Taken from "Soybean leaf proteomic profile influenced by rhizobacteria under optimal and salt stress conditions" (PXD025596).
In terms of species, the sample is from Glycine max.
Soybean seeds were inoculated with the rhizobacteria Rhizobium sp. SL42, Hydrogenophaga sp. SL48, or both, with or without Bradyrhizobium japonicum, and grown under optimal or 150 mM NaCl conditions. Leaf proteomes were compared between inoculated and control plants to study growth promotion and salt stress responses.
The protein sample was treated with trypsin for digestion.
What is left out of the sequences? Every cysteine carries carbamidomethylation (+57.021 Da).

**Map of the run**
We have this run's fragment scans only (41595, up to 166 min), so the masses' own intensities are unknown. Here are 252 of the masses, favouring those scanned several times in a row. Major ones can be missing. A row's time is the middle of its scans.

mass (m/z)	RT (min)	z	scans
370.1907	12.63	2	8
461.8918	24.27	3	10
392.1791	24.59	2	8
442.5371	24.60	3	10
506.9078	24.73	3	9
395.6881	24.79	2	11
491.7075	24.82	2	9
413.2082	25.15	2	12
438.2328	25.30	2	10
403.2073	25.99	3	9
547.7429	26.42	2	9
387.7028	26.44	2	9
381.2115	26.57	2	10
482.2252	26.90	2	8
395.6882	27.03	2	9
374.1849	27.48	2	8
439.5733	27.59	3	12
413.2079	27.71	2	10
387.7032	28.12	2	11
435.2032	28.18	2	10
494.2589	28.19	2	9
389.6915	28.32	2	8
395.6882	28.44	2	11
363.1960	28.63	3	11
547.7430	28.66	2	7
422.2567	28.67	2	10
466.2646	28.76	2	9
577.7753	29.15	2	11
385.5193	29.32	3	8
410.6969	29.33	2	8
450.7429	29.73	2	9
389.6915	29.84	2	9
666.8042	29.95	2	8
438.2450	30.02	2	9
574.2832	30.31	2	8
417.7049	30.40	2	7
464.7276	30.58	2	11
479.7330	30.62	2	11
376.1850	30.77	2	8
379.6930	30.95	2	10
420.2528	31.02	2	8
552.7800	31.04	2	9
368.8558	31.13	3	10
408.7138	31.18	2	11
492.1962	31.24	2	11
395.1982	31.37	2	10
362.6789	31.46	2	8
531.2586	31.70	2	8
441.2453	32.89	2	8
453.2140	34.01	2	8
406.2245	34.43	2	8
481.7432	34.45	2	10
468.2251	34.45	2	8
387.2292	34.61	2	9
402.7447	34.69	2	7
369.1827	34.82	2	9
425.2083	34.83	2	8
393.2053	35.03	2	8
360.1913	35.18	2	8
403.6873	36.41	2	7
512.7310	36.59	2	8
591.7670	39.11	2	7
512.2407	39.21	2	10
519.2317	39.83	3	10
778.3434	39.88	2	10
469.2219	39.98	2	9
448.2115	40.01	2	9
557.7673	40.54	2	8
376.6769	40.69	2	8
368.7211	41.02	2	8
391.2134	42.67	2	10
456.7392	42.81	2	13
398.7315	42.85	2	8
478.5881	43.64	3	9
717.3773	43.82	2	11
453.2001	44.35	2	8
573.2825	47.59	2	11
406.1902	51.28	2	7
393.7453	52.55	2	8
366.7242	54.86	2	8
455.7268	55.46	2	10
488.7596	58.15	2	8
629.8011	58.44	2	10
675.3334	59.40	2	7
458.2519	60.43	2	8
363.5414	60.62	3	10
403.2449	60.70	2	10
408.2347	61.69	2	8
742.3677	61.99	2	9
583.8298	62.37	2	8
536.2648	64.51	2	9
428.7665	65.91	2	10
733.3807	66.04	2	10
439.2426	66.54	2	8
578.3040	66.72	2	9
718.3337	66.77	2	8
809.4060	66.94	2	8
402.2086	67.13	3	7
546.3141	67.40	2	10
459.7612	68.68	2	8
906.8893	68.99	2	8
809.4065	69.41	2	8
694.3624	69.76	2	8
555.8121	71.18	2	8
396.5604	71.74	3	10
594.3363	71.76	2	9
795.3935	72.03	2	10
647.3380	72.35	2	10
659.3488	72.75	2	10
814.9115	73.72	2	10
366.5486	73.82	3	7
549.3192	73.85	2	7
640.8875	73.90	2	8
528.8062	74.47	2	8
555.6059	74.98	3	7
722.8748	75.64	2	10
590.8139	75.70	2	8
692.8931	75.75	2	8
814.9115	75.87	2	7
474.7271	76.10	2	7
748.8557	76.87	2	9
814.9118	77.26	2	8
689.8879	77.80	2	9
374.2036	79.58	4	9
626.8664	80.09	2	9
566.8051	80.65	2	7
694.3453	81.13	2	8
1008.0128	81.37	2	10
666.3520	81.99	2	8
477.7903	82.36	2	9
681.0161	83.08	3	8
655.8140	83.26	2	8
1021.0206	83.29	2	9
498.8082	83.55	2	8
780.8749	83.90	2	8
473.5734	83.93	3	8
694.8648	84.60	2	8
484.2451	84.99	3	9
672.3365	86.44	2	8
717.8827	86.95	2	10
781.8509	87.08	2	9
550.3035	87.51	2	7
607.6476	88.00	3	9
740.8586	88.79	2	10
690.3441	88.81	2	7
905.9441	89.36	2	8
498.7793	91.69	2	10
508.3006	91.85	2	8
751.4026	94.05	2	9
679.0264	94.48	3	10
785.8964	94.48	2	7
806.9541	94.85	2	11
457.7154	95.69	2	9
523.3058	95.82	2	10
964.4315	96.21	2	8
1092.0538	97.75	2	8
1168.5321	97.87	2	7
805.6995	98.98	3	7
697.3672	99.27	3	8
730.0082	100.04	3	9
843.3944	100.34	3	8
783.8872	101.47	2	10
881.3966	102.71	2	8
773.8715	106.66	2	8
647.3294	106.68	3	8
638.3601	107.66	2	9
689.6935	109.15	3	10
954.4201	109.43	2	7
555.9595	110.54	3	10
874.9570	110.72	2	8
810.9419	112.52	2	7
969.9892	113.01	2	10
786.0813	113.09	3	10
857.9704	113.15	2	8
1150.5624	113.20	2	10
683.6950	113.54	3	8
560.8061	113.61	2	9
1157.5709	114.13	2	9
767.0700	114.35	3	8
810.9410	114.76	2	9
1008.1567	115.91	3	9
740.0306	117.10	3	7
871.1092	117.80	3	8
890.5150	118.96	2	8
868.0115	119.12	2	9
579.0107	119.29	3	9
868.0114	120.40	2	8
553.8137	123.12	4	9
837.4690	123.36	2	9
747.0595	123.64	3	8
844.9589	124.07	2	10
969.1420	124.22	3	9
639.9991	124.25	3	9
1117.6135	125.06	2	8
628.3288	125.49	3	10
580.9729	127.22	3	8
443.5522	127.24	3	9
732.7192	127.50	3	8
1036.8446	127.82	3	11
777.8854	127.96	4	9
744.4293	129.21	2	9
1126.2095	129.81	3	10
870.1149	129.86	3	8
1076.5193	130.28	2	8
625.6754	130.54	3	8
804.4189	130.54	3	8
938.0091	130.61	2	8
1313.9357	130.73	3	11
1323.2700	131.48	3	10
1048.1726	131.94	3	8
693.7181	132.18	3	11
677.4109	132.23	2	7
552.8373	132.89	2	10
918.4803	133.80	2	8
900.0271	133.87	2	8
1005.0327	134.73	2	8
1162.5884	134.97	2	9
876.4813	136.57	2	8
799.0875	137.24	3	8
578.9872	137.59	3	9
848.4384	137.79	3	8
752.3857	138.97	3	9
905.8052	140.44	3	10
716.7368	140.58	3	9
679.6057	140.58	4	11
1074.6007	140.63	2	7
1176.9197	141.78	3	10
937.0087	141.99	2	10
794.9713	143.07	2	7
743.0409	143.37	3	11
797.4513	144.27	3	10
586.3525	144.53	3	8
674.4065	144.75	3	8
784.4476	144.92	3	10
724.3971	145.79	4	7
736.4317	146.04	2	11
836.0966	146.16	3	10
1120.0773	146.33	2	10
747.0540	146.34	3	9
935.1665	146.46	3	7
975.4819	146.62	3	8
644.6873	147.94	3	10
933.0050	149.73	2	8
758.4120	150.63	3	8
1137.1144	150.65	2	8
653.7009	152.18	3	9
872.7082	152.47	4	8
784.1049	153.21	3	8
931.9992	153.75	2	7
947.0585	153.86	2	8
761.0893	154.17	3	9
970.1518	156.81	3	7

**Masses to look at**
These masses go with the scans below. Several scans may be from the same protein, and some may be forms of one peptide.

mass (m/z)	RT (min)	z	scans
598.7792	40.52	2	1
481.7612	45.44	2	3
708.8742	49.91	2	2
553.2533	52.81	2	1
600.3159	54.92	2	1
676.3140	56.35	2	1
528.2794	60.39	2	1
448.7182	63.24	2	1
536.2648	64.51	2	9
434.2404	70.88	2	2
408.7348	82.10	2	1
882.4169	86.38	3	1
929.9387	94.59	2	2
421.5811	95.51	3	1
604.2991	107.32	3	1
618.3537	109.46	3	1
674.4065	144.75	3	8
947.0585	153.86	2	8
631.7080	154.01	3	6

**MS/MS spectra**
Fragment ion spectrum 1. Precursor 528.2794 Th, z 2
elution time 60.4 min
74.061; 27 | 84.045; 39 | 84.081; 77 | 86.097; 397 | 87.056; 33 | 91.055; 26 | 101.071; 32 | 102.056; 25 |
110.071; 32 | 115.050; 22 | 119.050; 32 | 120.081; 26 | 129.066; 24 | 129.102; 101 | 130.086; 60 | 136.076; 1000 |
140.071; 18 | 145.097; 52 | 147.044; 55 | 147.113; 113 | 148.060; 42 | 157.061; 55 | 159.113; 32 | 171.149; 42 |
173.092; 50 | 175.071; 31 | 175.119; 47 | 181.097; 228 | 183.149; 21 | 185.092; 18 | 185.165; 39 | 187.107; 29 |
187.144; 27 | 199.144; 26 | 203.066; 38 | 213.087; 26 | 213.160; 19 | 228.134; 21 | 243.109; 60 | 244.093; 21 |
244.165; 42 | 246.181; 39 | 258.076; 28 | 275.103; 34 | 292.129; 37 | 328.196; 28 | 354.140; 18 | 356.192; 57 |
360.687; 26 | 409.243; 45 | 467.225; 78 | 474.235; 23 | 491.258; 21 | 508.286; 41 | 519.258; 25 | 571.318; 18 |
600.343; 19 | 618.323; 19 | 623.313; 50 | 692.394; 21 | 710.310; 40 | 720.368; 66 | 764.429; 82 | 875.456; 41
Fragment assignments: 147.113 = y1, 246.181 = y2, 409.243 = y3, 764.429 = y7, 292.129 = b2, 129.102 = y1-H2O, 130.086 = y1-NH3, 875.456 = y8-NH3, 275.103 = b2-NH3, 129.066 = internal GA, 228.134 = internal NL, 243.109 = internal GAN, 356.192 = internal GANL, 84.045 = imm Q-NH3, 84.081 = imm K-NH3, 86.097 = imm L/I, 87.056 = imm N, 101.071 = imm Q, 136.076 = imm Y
Rank 1: YQGANLYVK, 98%

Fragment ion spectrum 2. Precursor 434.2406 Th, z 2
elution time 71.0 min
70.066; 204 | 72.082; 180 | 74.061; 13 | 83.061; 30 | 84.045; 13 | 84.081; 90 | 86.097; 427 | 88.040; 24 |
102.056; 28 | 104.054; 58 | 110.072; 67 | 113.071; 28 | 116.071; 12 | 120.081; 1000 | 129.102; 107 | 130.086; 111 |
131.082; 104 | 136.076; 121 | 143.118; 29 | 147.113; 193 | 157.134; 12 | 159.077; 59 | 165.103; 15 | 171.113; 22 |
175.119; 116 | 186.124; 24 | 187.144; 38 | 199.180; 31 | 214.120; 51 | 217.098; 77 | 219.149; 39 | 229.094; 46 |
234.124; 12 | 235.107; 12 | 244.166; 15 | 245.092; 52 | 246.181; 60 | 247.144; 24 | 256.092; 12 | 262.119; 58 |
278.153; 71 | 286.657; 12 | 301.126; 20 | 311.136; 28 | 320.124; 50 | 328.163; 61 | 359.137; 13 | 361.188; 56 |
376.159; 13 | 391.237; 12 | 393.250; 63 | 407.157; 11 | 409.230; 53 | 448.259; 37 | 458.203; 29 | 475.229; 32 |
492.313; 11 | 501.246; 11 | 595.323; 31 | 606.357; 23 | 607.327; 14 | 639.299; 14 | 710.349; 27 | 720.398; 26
Fragment assignments: 147.113 = y1, 246.181 = y2, 393.250 = y3, 492.313 = y4, 606.357 = y5, 720.398 = y6, 262.119 = b2, 376.159 = b3, 475.229 = b4, 129.102 = y1-H2O, 130.086 = y1-NH3, 245.092 = b2-NH3, 359.137 = b3-NH3, 458.203 = b4-NH3, 234.124 = a2, 186.124 = internal NV-CO, 214.120 = internal NV, 219.149 = internal VF-CO, 229.094 = internal NN, 247.144 = internal VF, 328.163 = internal NNV, 361.188 = internal NVF, 72.082 = imm V, 84.081 = imm K-NH3, 120.081 = imm F
Rank 1: FNNVFVK, 99%

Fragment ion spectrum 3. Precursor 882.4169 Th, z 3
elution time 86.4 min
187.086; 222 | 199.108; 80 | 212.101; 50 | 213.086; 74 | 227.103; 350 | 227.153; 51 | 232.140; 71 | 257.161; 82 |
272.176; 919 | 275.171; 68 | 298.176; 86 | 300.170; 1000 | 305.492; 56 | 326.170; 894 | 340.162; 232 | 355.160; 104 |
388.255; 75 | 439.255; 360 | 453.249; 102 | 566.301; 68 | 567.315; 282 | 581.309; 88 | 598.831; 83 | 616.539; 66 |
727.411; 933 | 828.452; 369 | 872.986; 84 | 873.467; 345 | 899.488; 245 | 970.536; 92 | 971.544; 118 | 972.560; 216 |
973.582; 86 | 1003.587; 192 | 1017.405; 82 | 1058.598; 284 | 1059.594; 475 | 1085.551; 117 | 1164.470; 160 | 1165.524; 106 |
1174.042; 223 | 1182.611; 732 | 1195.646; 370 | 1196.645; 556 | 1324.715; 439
Fragment assignments: 275.171 = y2, 388.255 = y3, 727.411 = y6, 828.452 = y7, 899.488 = y8, 970.536 = y9, 1085.551 = y10, 1182.611 = y11, 300.170 = b2, 257.161 = y2-H2O, 272.176 = a2, 340.162 = internal NQP, 355.160 = internal PDAA, 453.249 = internal PNQL
Rank 1: IWFGTEDEKDNQPDAATPNQLQK, 90%

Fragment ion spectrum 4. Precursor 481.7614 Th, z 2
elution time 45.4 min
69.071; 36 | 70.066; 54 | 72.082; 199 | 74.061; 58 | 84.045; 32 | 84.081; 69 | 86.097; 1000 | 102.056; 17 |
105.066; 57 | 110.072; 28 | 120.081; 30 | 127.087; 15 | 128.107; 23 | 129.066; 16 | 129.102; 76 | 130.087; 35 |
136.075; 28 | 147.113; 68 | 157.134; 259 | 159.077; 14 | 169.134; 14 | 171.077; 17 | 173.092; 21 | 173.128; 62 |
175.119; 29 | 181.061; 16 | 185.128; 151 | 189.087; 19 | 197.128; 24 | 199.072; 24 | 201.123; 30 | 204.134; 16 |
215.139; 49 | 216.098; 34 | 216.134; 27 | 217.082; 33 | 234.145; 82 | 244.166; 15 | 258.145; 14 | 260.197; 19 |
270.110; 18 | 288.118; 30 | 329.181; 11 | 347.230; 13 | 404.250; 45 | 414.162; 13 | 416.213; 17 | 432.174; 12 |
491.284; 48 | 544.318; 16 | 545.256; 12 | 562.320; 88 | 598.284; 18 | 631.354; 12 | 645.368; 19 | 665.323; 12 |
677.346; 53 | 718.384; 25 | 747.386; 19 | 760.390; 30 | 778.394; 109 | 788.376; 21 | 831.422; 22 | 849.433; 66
Fragment assignments: 147.113 = y1, 234.145 = y2, 347.230 = y3, 404.250 = y4, 491.284 = y5, 562.320 = y6, 677.346 = y7, 778.394 = y8, 849.433 = y9, 185.128 = b2, 129.102 = y1-H2O, 130.087 = y1-NH3, 216.134 = y2-H2O, 760.390 = y8-H2O, 831.422 = y9-H2O, 416.213 = y9-H2O^2, 598.284 = b7-H2O, 157.134 = a2, 159.077 = internal AS, 173.092 = internal AT, 173.128 = internal LS-CO, 189.087 = internal TD-CO, 199.072 = internal TD-H2O, 201.123 = internal LS, 216.098 = internal ASG, 217.082 = internal TD, 258.145 = internal SGL, 270.110 = internal ATD-H2O, 288.118 = internal ATD, 329.181 = internal ASGL, 74.061 = imm T, 84.081 = imm K-NH3, 86.097 = imm L/I
Rank 1: IATDASGLSK, 99%

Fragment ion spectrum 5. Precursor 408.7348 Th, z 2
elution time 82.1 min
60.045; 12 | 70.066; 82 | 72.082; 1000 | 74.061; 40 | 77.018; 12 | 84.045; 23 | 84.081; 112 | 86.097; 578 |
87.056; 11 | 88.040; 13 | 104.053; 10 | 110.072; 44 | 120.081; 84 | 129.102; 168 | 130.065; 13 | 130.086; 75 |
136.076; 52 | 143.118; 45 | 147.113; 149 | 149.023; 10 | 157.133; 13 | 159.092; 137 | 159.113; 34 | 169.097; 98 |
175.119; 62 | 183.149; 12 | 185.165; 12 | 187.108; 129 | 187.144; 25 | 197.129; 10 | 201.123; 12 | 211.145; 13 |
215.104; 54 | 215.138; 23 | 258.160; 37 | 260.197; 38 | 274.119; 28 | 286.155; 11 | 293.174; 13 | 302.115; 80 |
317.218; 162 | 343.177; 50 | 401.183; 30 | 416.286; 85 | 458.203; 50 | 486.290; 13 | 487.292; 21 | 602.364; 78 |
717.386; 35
Fragment assignments: 147.113 = y1, 260.197 = y2, 317.218 = y3, 416.286 = y4, 602.364 = y5, 717.386 = y6, 215.104 = b2, 401.183 = b3, 129.102 = y1-H2O, 130.086 = y1-NH3, 293.174 = y5-NH3^2, 187.108 = a2, 258.160 = internal WV-CO, 274.119 = internal DW-CO, 286.155 = internal WV, 302.115 = internal DW, 343.177 = internal WVG, 458.203 = internal DWVG, 72.082 = imm V, 84.081 = imm K-NH3, 86.097 = imm L/I, 88.040 = imm D, 159.092 = imm W
Rank 1: VDWVGLK, 99%

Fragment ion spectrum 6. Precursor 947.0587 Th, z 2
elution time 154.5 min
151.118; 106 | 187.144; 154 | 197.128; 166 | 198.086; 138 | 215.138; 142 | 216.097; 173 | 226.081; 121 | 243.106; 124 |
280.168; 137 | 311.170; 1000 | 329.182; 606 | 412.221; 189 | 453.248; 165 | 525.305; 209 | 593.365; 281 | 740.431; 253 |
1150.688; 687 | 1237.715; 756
Fragment assignments: 593.365 = y5, 740.431 = y6, 1150.688 = y10, 1237.715 = y11, 215.138 = b2, 329.182 = b3, 197.128 = b2-H2O, 311.170 = b3-H2O, 525.305 = b5-H2O, 187.144 = a2, 198.086 = internal TN-H2O, 216.097 = internal TN
Rank 1: ITNLTLSPSIIFGYLLK, 90%

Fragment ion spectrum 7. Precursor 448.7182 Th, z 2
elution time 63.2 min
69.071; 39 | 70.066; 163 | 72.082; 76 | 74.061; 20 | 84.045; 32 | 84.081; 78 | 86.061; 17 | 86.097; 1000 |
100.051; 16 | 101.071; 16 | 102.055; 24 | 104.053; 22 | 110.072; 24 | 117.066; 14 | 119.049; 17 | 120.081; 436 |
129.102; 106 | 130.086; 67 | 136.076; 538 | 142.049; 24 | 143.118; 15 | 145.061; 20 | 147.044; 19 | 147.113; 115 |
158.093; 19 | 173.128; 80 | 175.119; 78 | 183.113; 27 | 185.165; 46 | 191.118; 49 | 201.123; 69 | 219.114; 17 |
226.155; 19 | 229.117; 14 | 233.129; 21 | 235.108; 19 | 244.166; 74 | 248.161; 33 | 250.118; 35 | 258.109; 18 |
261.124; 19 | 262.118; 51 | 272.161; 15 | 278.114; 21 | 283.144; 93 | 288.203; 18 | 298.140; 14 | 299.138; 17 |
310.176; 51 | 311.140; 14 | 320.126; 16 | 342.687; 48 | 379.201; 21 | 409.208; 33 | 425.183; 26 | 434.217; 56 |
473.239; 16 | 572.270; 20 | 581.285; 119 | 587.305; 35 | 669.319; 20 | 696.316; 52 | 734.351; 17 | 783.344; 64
Fragment assignments: 175.119 = y1, 434.217 = y4, 581.285 = y5, 696.316 = y6, 783.344 = y7, 201.123 = b2, 158.093 = y1-NH3, 183.113 = b2-H2O, 298.140 = b3-H2O, 173.128 = a2, 320.126 = internal DFG, 86.097 = imm L/I, 104.053 = imm M, 120.081 = imm F
Rank 1: ISDFGMAR, 99%

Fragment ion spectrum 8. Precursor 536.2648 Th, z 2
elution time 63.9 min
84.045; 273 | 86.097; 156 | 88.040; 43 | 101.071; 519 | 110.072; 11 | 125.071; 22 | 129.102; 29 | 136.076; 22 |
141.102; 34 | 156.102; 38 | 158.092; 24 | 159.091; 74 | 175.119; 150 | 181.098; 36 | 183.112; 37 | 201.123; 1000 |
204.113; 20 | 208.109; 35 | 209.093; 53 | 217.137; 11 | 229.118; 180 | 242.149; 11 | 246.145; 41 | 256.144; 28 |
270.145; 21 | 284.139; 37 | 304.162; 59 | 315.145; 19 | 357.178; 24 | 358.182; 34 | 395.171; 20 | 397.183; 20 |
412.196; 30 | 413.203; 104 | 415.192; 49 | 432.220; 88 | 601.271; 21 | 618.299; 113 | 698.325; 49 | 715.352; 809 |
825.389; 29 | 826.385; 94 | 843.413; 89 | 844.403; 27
Fragment assignments: 175.119 = y1, 304.162 = y2, 432.220 = y3, 618.299 = y4, 715.352 = y5, 358.182 = y5^2, 843.413 = y6, 229.118 = b2, 357.178 = b3, 158.092 = y1-NH3, 415.192 = y3-NH3, 601.271 = y4-NH3, 698.325 = y5-NH3, 826.385 = y6-NH3, 413.203 = y6-H2O^2, 88.040 = a1, 201.123 = a2, 242.149 = internal IQ, 256.144 = internal PW-CO, 284.139 = internal PW, 315.145 = internal WQ, 412.196 = internal QPW, 84.045 = imm E-H2O, 86.097 = imm L/I, 101.071 = imm Q, 159.091 = imm W
Rank 1: DIQPWQER, 99%

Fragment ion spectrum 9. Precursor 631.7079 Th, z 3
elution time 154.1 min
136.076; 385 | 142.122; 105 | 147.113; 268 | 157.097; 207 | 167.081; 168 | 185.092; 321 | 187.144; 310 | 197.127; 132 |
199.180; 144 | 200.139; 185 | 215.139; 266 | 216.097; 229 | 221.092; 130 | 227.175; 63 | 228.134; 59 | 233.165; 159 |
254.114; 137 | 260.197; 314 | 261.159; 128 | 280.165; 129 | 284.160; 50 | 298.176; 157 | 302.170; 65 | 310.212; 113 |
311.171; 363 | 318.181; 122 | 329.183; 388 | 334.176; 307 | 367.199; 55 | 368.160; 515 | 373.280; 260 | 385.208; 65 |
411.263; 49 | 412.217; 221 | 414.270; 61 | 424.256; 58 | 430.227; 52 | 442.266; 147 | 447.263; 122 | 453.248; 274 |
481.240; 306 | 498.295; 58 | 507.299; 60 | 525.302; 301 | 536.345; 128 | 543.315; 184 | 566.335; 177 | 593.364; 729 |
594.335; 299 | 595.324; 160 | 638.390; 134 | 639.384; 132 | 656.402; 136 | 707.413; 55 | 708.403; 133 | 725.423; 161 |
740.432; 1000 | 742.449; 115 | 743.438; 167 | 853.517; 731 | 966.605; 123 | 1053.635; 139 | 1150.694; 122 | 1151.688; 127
Same neutral mass as scan 6, at another charge and at about the same time. Shared peaks include that scan's b2, b3, y5, y6 and y10.
Fragment assignments: 147.113 = y1, 260.197 = y2, 373.280 = y3, 187.144 = y3^2, 536.345 = y4, 593.364 = y5, 740.432 = y6, 853.517 = y7, 966.605 = y8, 1053.635 = y9, 1150.694 = y10, 215.139 = b2, 329.183 = b3, 442.266 = b4, 543.315 = b5, 656.402 = b6, 743.438 = b7, 197.127 = b2-H2O, 311.171 = b3-H2O, 424.256 = b4-H2O, 525.302 = b5-H2O, 638.390 = b6-H2O, 725.423 = b7-H2O, 414.270 = a4, 157.097 = internal SP-CO, 167.081 = internal SP-H2O, 185.092 = internal SP, 199.180 = internal II-CO, 200.139 = internal NL-CO, 216.097 = internal TN, 221.092 = internal GY, 227.175 = internal II, 228.134 = internal NL, 233.165 = internal IF-CO, 261.159 = internal IF, 280.165 = internal LSP-H2O, 284.160 = internal TLS-H2O, 298.176 = internal LSP, 302.170 = internal TLS, 318.181 = internal IFG, 334.176 = internal GYL, 368.160 = internal FGY, 385.208 = internal LSPS, 411.263 = internal PSII, 430.227 = internal TNLT, 447.263 = internal GYLL, 136.076 = imm Y, 1151.688 = y10 iso1
Rank 1: ITNLTLSPSIIFGYLLK, 99%

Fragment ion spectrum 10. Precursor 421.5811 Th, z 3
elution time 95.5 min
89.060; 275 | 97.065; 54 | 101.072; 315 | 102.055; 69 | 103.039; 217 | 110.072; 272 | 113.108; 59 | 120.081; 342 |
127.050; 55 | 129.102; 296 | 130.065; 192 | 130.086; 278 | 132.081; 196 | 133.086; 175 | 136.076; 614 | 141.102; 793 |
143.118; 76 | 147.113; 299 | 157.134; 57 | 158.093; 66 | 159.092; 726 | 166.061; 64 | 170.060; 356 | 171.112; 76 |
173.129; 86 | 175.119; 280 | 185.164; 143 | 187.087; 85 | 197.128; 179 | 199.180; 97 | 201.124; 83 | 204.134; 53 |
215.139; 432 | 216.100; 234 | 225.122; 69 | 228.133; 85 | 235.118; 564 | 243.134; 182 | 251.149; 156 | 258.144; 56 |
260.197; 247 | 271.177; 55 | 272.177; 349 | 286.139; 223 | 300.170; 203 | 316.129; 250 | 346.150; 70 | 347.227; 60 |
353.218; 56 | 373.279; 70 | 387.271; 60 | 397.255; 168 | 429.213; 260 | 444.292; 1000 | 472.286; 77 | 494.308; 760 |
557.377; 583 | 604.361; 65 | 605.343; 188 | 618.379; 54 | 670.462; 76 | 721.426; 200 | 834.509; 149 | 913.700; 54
Fragment assignments: 147.113 = y1, 260.197 = y2, 397.255 = y3, 494.308 = y4, 300.170 = b2, 429.213 = b3, 129.102 = y1-H2O, 130.086 = y1-NH3, 605.343 = y5-NH3, 272.177 = a2, 101.072 = imm Q, 102.055 = imm E, 110.072 = imm H, 159.092 = imm W
Rank 1: IWELVQPHLK, 99%

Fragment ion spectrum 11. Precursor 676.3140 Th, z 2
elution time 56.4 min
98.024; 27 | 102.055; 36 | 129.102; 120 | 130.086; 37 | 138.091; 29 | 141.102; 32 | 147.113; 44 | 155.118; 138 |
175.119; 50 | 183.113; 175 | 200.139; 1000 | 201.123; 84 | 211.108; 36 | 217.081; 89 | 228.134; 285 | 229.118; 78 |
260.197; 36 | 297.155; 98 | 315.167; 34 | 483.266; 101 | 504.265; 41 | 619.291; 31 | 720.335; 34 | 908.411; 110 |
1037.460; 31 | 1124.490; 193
Fragment assignments: 147.113 = y1, 260.197 = y2, 504.265 = y4, 619.291 = y5, 720.335 = y6, 908.411 = y8, 1037.460 = y9, 1124.490 = y10, 228.134 = b2, 315.167 = b3, 129.102 = y1-H2O, 130.086 = y1-NH3, 211.108 = b2-NH3, 297.155 = b3-H2O, 200.139 = a2, 183.113 = internal LS-H2O, 201.123 = internal LS, 217.081 = internal SE, 102.055 = imm E
Rank 1: NLSESTTDDELK, 99%

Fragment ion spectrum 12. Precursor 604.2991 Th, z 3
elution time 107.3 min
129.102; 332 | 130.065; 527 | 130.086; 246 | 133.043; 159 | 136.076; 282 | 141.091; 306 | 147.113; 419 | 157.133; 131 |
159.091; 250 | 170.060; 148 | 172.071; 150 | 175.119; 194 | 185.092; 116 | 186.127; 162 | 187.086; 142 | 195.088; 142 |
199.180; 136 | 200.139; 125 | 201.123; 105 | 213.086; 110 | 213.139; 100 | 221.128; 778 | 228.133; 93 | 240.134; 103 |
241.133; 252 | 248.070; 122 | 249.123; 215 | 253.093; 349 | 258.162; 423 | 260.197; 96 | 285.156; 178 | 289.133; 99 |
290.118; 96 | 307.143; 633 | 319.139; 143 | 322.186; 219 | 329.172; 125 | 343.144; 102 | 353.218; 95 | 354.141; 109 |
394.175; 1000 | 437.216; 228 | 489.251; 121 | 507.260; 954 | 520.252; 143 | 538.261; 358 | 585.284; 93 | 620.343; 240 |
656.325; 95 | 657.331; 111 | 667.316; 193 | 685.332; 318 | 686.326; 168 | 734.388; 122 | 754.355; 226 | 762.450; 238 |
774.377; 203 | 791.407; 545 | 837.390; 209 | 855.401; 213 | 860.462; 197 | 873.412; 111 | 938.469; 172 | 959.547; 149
Fragment assignments: 147.113 = y1, 307.143 = y2, 394.175 = y3, 507.260 = y4, 620.343 = y5, 734.388 = y6, 791.407 = y7, 938.469 = y8, 322.186 = b3, 437.216 = b4, 538.261 = b5, 685.332 = b6, 873.412 = b8, 129.102 = y1-H2O, 130.086 = y1-NH3, 289.133 = y2-H2O, 290.118 = y2-NH3, 489.251 = y4-H2O, 774.377 = y7-NH3, 520.252 = b5-H2O, 667.316 = b6-H2O, 754.355 = b7-H2O, 855.401 = b8-H2O, 157.133 = a2, 657.331 = a6, 172.071 = internal GN, 200.139 = internal NI-CO, 201.123 = internal LS, 221.128 = internal TF-CO, 228.133 = internal NI, 248.070 = internal SC, 249.123 = internal TF, 253.093 = internal HD, 285.156 = internal GNI, 319.139 = internal FGN, 354.141 = internal HDT, 133.043 = imm C(cam)
Rank 1: ALHDTFSTFGNILSCK, 99%

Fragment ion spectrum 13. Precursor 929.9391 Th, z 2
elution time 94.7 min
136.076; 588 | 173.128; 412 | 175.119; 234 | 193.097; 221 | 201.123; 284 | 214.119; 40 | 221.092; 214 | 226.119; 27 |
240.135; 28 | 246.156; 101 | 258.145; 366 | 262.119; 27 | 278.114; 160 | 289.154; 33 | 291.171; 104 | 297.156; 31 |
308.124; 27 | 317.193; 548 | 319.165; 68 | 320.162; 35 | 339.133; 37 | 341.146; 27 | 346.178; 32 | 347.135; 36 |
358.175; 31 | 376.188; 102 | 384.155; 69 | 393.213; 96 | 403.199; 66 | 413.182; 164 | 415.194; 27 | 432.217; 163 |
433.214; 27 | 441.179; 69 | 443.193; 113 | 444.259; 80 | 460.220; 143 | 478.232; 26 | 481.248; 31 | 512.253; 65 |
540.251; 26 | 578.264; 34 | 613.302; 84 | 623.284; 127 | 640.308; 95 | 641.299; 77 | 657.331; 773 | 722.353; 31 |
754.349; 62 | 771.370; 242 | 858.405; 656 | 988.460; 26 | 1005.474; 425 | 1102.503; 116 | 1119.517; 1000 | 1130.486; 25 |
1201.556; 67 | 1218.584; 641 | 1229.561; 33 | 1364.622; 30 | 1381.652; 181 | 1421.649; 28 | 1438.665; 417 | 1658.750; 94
Fragment assignments: 175.119 = y1, 246.156 = y2, 317.193 = y3, 432.217 = y4, 657.331 = y6, 771.370 = y7, 858.405 = y8, 1005.474 = y9, 1119.517 = y10, 1218.584 = y11, 1381.652 = y12, 1438.665 = y13, 1658.750 = y15, 201.123 = b2, 258.145 = b3, 478.232 = b5, 415.194 = y4-NH3, 640.308 = y6-NH3, 754.349 = y7-NH3, 1201.556 = y11-NH3, 1364.622 = y12-NH3, 1421.649 = y13-NH3, 240.135 = b3-H2O, 403.199 = b4-H2O, 460.220 = b5-H2O, 623.284 = b6-H2O, 722.353 = b7-H2O, 173.128 = a2, 193.097 = internal GY-CO, 214.119 = internal VN, 221.092 = internal GY, 226.119 = internal PQ, 262.119 = internal NF, 278.114 = internal GYG, 320.162 = internal GYV, 341.146 = internal PQD, 384.155 = internal YGY, 441.179 = internal GYGY, 136.076 = imm Y
Rank 1: SLGYGYVNFSNPQDAAR, 99%

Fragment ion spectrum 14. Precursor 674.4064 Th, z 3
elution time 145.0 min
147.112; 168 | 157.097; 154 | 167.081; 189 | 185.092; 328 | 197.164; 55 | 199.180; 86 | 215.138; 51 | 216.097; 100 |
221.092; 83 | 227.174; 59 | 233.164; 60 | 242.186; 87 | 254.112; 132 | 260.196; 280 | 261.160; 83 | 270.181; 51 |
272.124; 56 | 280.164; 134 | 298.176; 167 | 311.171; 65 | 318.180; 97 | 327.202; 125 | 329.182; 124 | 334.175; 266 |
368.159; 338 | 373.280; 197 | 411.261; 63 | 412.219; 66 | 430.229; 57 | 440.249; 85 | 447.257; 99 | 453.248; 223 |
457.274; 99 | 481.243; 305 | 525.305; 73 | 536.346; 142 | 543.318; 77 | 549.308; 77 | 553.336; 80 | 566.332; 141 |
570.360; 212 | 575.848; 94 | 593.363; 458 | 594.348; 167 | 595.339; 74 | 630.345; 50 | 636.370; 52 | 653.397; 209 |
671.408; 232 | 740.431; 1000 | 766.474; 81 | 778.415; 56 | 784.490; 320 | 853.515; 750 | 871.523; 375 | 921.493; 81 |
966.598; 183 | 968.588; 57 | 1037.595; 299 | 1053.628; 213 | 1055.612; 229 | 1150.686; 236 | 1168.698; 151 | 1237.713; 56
Relative to scan 6, the neutral mass is about 128.09 Da heavier. The peaks in common include that scan's y5, y6, y10 and y11. Shifted by that mass: scan 6's b3 to 457.274 (b4 here).
Fragment assignments: 147.112 = y1, 260.196 = y2, 373.280 = y3, 536.346 = y4, 593.363 = y5, 740.431 = y6, 853.515 = y7, 966.598 = y8, 1053.628 = y9, 1150.686 = y10, 575.848 = y10^2, 1237.713 = y11, 242.186 = b2, 457.274 = b4, 570.360 = b5, 671.408 = b6, 784.490 = b7, 871.523 = b8, 1055.612 = b10, 1168.698 = b11, 440.249 = b4-NH3, 553.336 = b5-NH3, 653.397 = b6-H2O, 327.202 = b6-H2O^2, 766.474 = b7-H2O, 1037.595 = b10-H2O, 157.097 = internal SP-CO, 167.081 = internal SP-H2O, 185.092 = internal SP, 199.180 = internal II-CO, 215.138 = internal IT, 216.097 = internal TN, 221.092 = internal GY, 227.174 = internal II, 233.164 = internal IF-CO, 254.112 = internal SPS-H2O, 261.160 = internal IF, 272.124 = internal SPS, 280.164 = internal LSP-H2O, 298.176 = internal LSP, 311.171 = internal ITN-H2O, 318.180 = internal IFG, 329.182 = internal ITN, 334.175 = internal GYL, 368.159 = internal FGY, 411.261 = internal PSII, 430.229 = internal TNLT, 447.257 = internal GYLL, 481.243 = internal IFGY
Rank 1: KITNLTLSPSIIFGYLLK, 99%

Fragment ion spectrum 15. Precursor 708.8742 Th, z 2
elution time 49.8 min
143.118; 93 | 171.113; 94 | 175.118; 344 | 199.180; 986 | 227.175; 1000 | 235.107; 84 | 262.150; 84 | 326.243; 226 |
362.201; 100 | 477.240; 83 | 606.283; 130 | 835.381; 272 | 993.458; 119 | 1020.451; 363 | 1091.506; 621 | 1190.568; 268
Fragment assignments: 175.118 = y1, 262.150 = y2, 477.240 = y4, 606.283 = y5, 835.381 = y7, 1020.451 = y9, 1091.506 = y10, 1190.568 = y11, 227.175 = b2, 326.243 = b3, 199.180 = a2, 143.118 = internal VA-CO, 171.113 = internal VA
Rank 1: LIVAGQTQENTSR, 99%

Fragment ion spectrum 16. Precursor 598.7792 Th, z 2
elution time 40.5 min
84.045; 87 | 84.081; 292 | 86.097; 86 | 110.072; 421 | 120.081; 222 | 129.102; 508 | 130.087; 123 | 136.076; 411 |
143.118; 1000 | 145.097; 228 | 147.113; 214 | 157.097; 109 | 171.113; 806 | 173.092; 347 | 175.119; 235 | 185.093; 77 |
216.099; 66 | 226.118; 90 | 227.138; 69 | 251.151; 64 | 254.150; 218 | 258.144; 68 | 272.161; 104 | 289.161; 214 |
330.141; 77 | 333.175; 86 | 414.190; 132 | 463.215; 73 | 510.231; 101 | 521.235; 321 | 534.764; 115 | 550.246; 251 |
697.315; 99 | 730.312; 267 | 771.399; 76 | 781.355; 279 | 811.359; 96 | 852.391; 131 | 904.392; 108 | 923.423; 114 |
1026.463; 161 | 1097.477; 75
Fragment assignments: 147.113 = y1, 463.215 = y4, 550.246 = y5, 697.315 = y6, 811.359 = y7, 1097.477 = y10, 171.113 = b2, 272.161 = b3, 129.102 = y1-H2O, 130.087 = y1-NH3, 254.150 = b3-H2O, 143.118 = a2, 330.141 = internal TNN, 84.081 = imm K-NH3, 120.081 = imm F
Rank 1: VATNNFSDSNK, 99%

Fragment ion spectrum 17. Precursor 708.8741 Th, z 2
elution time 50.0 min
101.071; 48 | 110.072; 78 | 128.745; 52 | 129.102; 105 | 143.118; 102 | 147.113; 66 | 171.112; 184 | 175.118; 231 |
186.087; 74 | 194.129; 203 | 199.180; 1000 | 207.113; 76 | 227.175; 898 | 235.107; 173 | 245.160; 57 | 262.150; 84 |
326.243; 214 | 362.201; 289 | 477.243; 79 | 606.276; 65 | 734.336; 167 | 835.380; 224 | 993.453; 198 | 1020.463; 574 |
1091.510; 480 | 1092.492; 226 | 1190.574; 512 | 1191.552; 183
The same precursor as scan 15 and at about the same time. Shared peaks include scan 15's y1, y2, y4, y5, y7, y9, y10 and y11.
Fragment assignments: 175.118 = y1, 262.150 = y2, 477.243 = y4, 606.276 = y5, 734.336 = y6, 835.380 = y7, 1020.463 = y9, 1091.510 = y10, 1190.574 = y11, 227.175 = b2, 326.243 = b3, 199.180 = a2, 143.118 = internal VA-CO, 171.112 = internal VA, 186.087 = internal GQ, 101.071 = imm Q
Rank 1: LIVAGQTQENTSR, 99%

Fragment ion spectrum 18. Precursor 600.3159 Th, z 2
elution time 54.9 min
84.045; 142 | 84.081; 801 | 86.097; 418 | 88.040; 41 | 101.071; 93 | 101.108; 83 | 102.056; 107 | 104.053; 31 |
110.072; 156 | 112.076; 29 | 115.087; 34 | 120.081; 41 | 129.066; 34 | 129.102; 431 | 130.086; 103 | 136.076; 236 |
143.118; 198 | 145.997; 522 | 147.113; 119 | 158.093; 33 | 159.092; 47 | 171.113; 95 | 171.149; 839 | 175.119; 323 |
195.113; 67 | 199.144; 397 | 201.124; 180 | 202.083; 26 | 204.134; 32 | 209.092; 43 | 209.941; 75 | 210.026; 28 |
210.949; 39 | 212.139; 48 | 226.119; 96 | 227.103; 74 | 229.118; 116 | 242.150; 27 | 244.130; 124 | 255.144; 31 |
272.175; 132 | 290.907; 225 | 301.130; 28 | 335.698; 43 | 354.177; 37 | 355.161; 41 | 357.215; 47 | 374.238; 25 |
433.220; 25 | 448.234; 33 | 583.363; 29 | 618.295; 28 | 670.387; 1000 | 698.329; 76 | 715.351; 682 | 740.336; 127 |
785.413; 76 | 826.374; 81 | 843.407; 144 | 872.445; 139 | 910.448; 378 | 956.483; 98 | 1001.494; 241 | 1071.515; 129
Compared with scan 8, the neutral mass is about 128.10 Da heavier. Recurring here: scan 8's y1, y4, y5 and y6. Moved by the same mass: scan 8's b2 to 357.215 (b3 here).
Fragment assignments: 175.119 = y1, 618.295 = y4, 715.351 = y5, 843.407 = y6, 956.483 = y7, 1071.515 = y8, 244.130 = b2, 357.215 = b3, 158.093 = y1-NH3, 698.329 = y5-NH3, 826.374 = y6-NH3, 226.119 = b2-H2O, 227.103 = b2-NH3, 101.108 = a1, 84.045 = imm E-H2O, 84.081 = imm K-NH3, 86.097 = imm L/I, 88.040 = imm D, 101.071 = imm Q, 102.056 = imm E, 159.092 = imm W
Rank 1: KDIQPWQER, 90%

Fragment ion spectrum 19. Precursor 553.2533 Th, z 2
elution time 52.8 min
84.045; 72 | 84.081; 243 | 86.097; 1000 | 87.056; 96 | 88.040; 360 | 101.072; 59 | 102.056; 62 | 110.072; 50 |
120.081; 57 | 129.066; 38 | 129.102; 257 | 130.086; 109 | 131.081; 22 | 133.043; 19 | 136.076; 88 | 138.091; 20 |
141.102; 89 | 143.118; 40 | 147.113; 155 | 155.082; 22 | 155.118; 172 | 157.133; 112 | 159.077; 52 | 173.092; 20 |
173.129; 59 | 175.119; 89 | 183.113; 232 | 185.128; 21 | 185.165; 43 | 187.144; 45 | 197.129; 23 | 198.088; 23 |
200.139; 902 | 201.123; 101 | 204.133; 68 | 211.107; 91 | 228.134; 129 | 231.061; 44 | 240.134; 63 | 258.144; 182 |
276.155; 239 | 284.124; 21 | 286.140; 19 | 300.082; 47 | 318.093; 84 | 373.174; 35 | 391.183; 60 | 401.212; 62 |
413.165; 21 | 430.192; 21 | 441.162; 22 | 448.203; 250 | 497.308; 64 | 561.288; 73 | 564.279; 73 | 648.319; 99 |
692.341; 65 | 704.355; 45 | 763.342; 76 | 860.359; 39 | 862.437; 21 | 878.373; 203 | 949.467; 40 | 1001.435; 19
Fragment assignments: 147.113 = y1, 276.155 = y2, 391.183 = y3, 448.203 = y4, 561.288 = y5, 648.319 = y6, 763.342 = y7, 878.373 = y8, 228.134 = b2, 129.102 = y1-H2O, 130.086 = y1-NH3, 258.144 = y2-H2O, 373.174 = y3-H2O, 430.192 = y4-H2O, 860.359 = y8-H2O, 211.107 = b2-NH3, 441.162 = b4-NH3, 87.056 = a1, 200.139 = a2, 173.129 = internal SI-CO, 183.113 = internal SI-H2O, 201.123 = internal SI, 231.061 = internal DD, 286.140 = internal IGD, 300.082 = internal DDS-H2O, 318.093 = internal DDS, 84.045 = imm E-H2O, 84.081 = imm K-NH3, 86.097 = imm L/I, 88.040 = imm D, 102.056 = imm E
Rank 1: NLDDSIGDEK, 99%

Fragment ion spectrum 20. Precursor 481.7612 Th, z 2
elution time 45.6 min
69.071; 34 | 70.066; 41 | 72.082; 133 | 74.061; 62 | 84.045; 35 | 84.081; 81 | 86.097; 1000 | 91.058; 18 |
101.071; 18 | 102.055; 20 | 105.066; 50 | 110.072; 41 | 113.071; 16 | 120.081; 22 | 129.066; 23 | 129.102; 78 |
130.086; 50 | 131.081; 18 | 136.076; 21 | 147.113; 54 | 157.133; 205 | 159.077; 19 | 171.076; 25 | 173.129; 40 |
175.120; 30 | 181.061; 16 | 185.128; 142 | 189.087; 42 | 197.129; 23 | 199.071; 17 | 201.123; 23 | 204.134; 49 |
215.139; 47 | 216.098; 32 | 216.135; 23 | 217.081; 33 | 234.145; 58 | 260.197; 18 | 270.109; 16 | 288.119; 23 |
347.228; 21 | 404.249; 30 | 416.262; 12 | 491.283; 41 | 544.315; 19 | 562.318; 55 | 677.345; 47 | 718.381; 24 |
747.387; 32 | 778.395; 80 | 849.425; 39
The same precursor as scan 4 and at about the same time. The peaks in common include scan 4's y2, y3, y4, y5, y6, y7, y8 and y9.
Fragment assignments: 147.113 = y1, 234.145 = y2, 347.228 = y3, 404.249 = y4, 491.283 = y5, 562.318 = y6, 677.345 = y7, 778.395 = y8, 849.425 = y9, 185.128 = b2, 129.102 = y1-H2O, 130.086 = y1-NH3, 216.135 = y2-H2O, 157.133 = a2, 131.081 = internal AS-CO, 159.077 = internal AS, 173.129 = internal LS-CO, 189.087 = internal TD-CO, 199.071 = internal TD-H2O, 201.123 = internal LS, 216.098 = internal ASG, 217.081 = internal TD, 270.109 = internal ATD-H2O, 288.119 = internal ATD, 74.061 = imm T, 84.081 = imm K-NH3, 86.097 = imm L/I
Rank 1: IATDASGLSK, 99%

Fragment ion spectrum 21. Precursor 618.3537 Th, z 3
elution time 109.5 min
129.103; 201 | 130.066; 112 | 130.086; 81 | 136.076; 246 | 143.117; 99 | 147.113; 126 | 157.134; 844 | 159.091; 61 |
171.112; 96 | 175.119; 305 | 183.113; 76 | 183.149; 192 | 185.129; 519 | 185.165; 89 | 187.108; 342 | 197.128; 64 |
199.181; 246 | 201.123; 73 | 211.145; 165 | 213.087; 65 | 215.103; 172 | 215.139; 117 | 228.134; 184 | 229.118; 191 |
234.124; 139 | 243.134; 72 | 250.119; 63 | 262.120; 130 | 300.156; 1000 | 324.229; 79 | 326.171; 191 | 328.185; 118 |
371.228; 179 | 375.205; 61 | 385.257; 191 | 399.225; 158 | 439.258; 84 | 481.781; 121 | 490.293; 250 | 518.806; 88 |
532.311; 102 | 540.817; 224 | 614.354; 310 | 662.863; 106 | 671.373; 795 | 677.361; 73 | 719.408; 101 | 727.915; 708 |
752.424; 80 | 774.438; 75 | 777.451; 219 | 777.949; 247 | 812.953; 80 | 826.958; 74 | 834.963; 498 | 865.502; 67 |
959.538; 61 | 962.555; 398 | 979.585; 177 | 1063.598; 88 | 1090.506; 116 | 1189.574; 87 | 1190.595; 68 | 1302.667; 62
Fragment assignments: 175.119 = y1, 385.257 = y3, 979.585 = y8, 490.293 = y8^2, 540.817 = y9^2, 614.354 = y10^2, 671.373 = y11^2, 727.915 = y12^2, 777.451 = y13^2, 834.963 = y14^2, 185.129 = b2, 300.156 = b3, 399.225 = b4, 752.424 = y6-NH3, 865.502 = y7-NH3, 962.555 = y8-NH3, 481.781 = y8-NH3^2, 1063.598 = y9-NH3, 662.863 = y11-NH3^2, 719.408 = y12-NH3^2, 157.134 = a2, 371.228 = a4, 183.149 = internal PL-CO, 187.108 = internal DV-CO, 201.123 = internal LD-CO, 211.145 = internal PL, 215.103 = internal DV, 228.134 = internal LN, 229.118 = internal LD, 234.124 = internal NF-CO, 262.120 = internal NF, 328.185 = internal LDV, 375.205 = internal LNF, 777.949 = y13^2 iso1
Rank 1: ALDVLNFTPLNNRPIR, 99%

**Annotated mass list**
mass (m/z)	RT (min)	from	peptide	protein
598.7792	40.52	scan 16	VATNNFSDSNK	CRK62
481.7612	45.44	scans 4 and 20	IATDASGLSK	a variant or close relative of Polyadenylate-binding protein (I1KM25)
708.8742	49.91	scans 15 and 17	LIVAGQTQENTSR	CRK62
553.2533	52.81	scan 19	NLDDSIGDEK	Polyadenylate-binding protein (I1KM25)
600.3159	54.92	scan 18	KDIQPWQER	psbC
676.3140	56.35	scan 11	NLSESTTDDELK	Polyadenylate-binding protein (I1KM25)
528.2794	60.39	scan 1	YQGANLYVK	Polyadenylate-binding protein (I1KM25)
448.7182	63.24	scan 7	ISDFGMAR	CRK62
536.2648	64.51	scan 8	DIQPWQER	psbC
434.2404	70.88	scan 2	FNNVFVK	Polyadenylate-binding protein (I1KM25)
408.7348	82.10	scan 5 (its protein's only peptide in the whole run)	VDWVGLK	NAD(P)-binding domain-containing protein (I1JMB3) (rests on one peptide)
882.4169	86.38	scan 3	IWFGTEDEKDNQPDAATPNQLQK	tRNA-binding domain-containing protein (I1L5L4)
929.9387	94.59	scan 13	SLGYGYVNFSNPQDAAR	Polyadenylate-binding protein (I1KM25)
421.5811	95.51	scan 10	IWELVQPHLK	tRNA-binding domain-containing protein (I1L5L4)
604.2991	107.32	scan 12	ALHDTFSTFGNILSCK	Polyadenylate-binding protein (I1KM25)
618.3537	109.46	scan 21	ALDVLNFTPLNNRPIR	Polyadenylate-binding protein (I1KM25)
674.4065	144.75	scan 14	KITNLTLSPSIIFGYLLK	psbC
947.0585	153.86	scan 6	ITNLTLSPSIIFGYLLK	psbC
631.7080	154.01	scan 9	ITNLTLSPSIIFGYLLK	psbC

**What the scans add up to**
- Scans 1, 2, 4, 11, 12, 13, 19, 20 and 21: 8 peptides of Polyadenylate-binding protein (LOC100780329, I1KM25) or of its close relatives.
- Scans 3 and 10: 2 peptides of tRNA-binding domain-containing protein (LOC100810696, I1L5L4). These scans cover residues 190-212 and 215-224 of its 256 residues.
- Scans 6, 8, 9, 14 and 18: 4 peptides of Photosystem II CP43 reaction center protein (psbC, Q2PMT9). These scans cover residues 198-215 and 382-390 of its 473 residues.
- Scans 7, 15, 16 and 17: 3 peptides of Uncharacterized protein (CRK62, K7K178). These scans cover residues 338-348 and 484-504 of its 674 residues.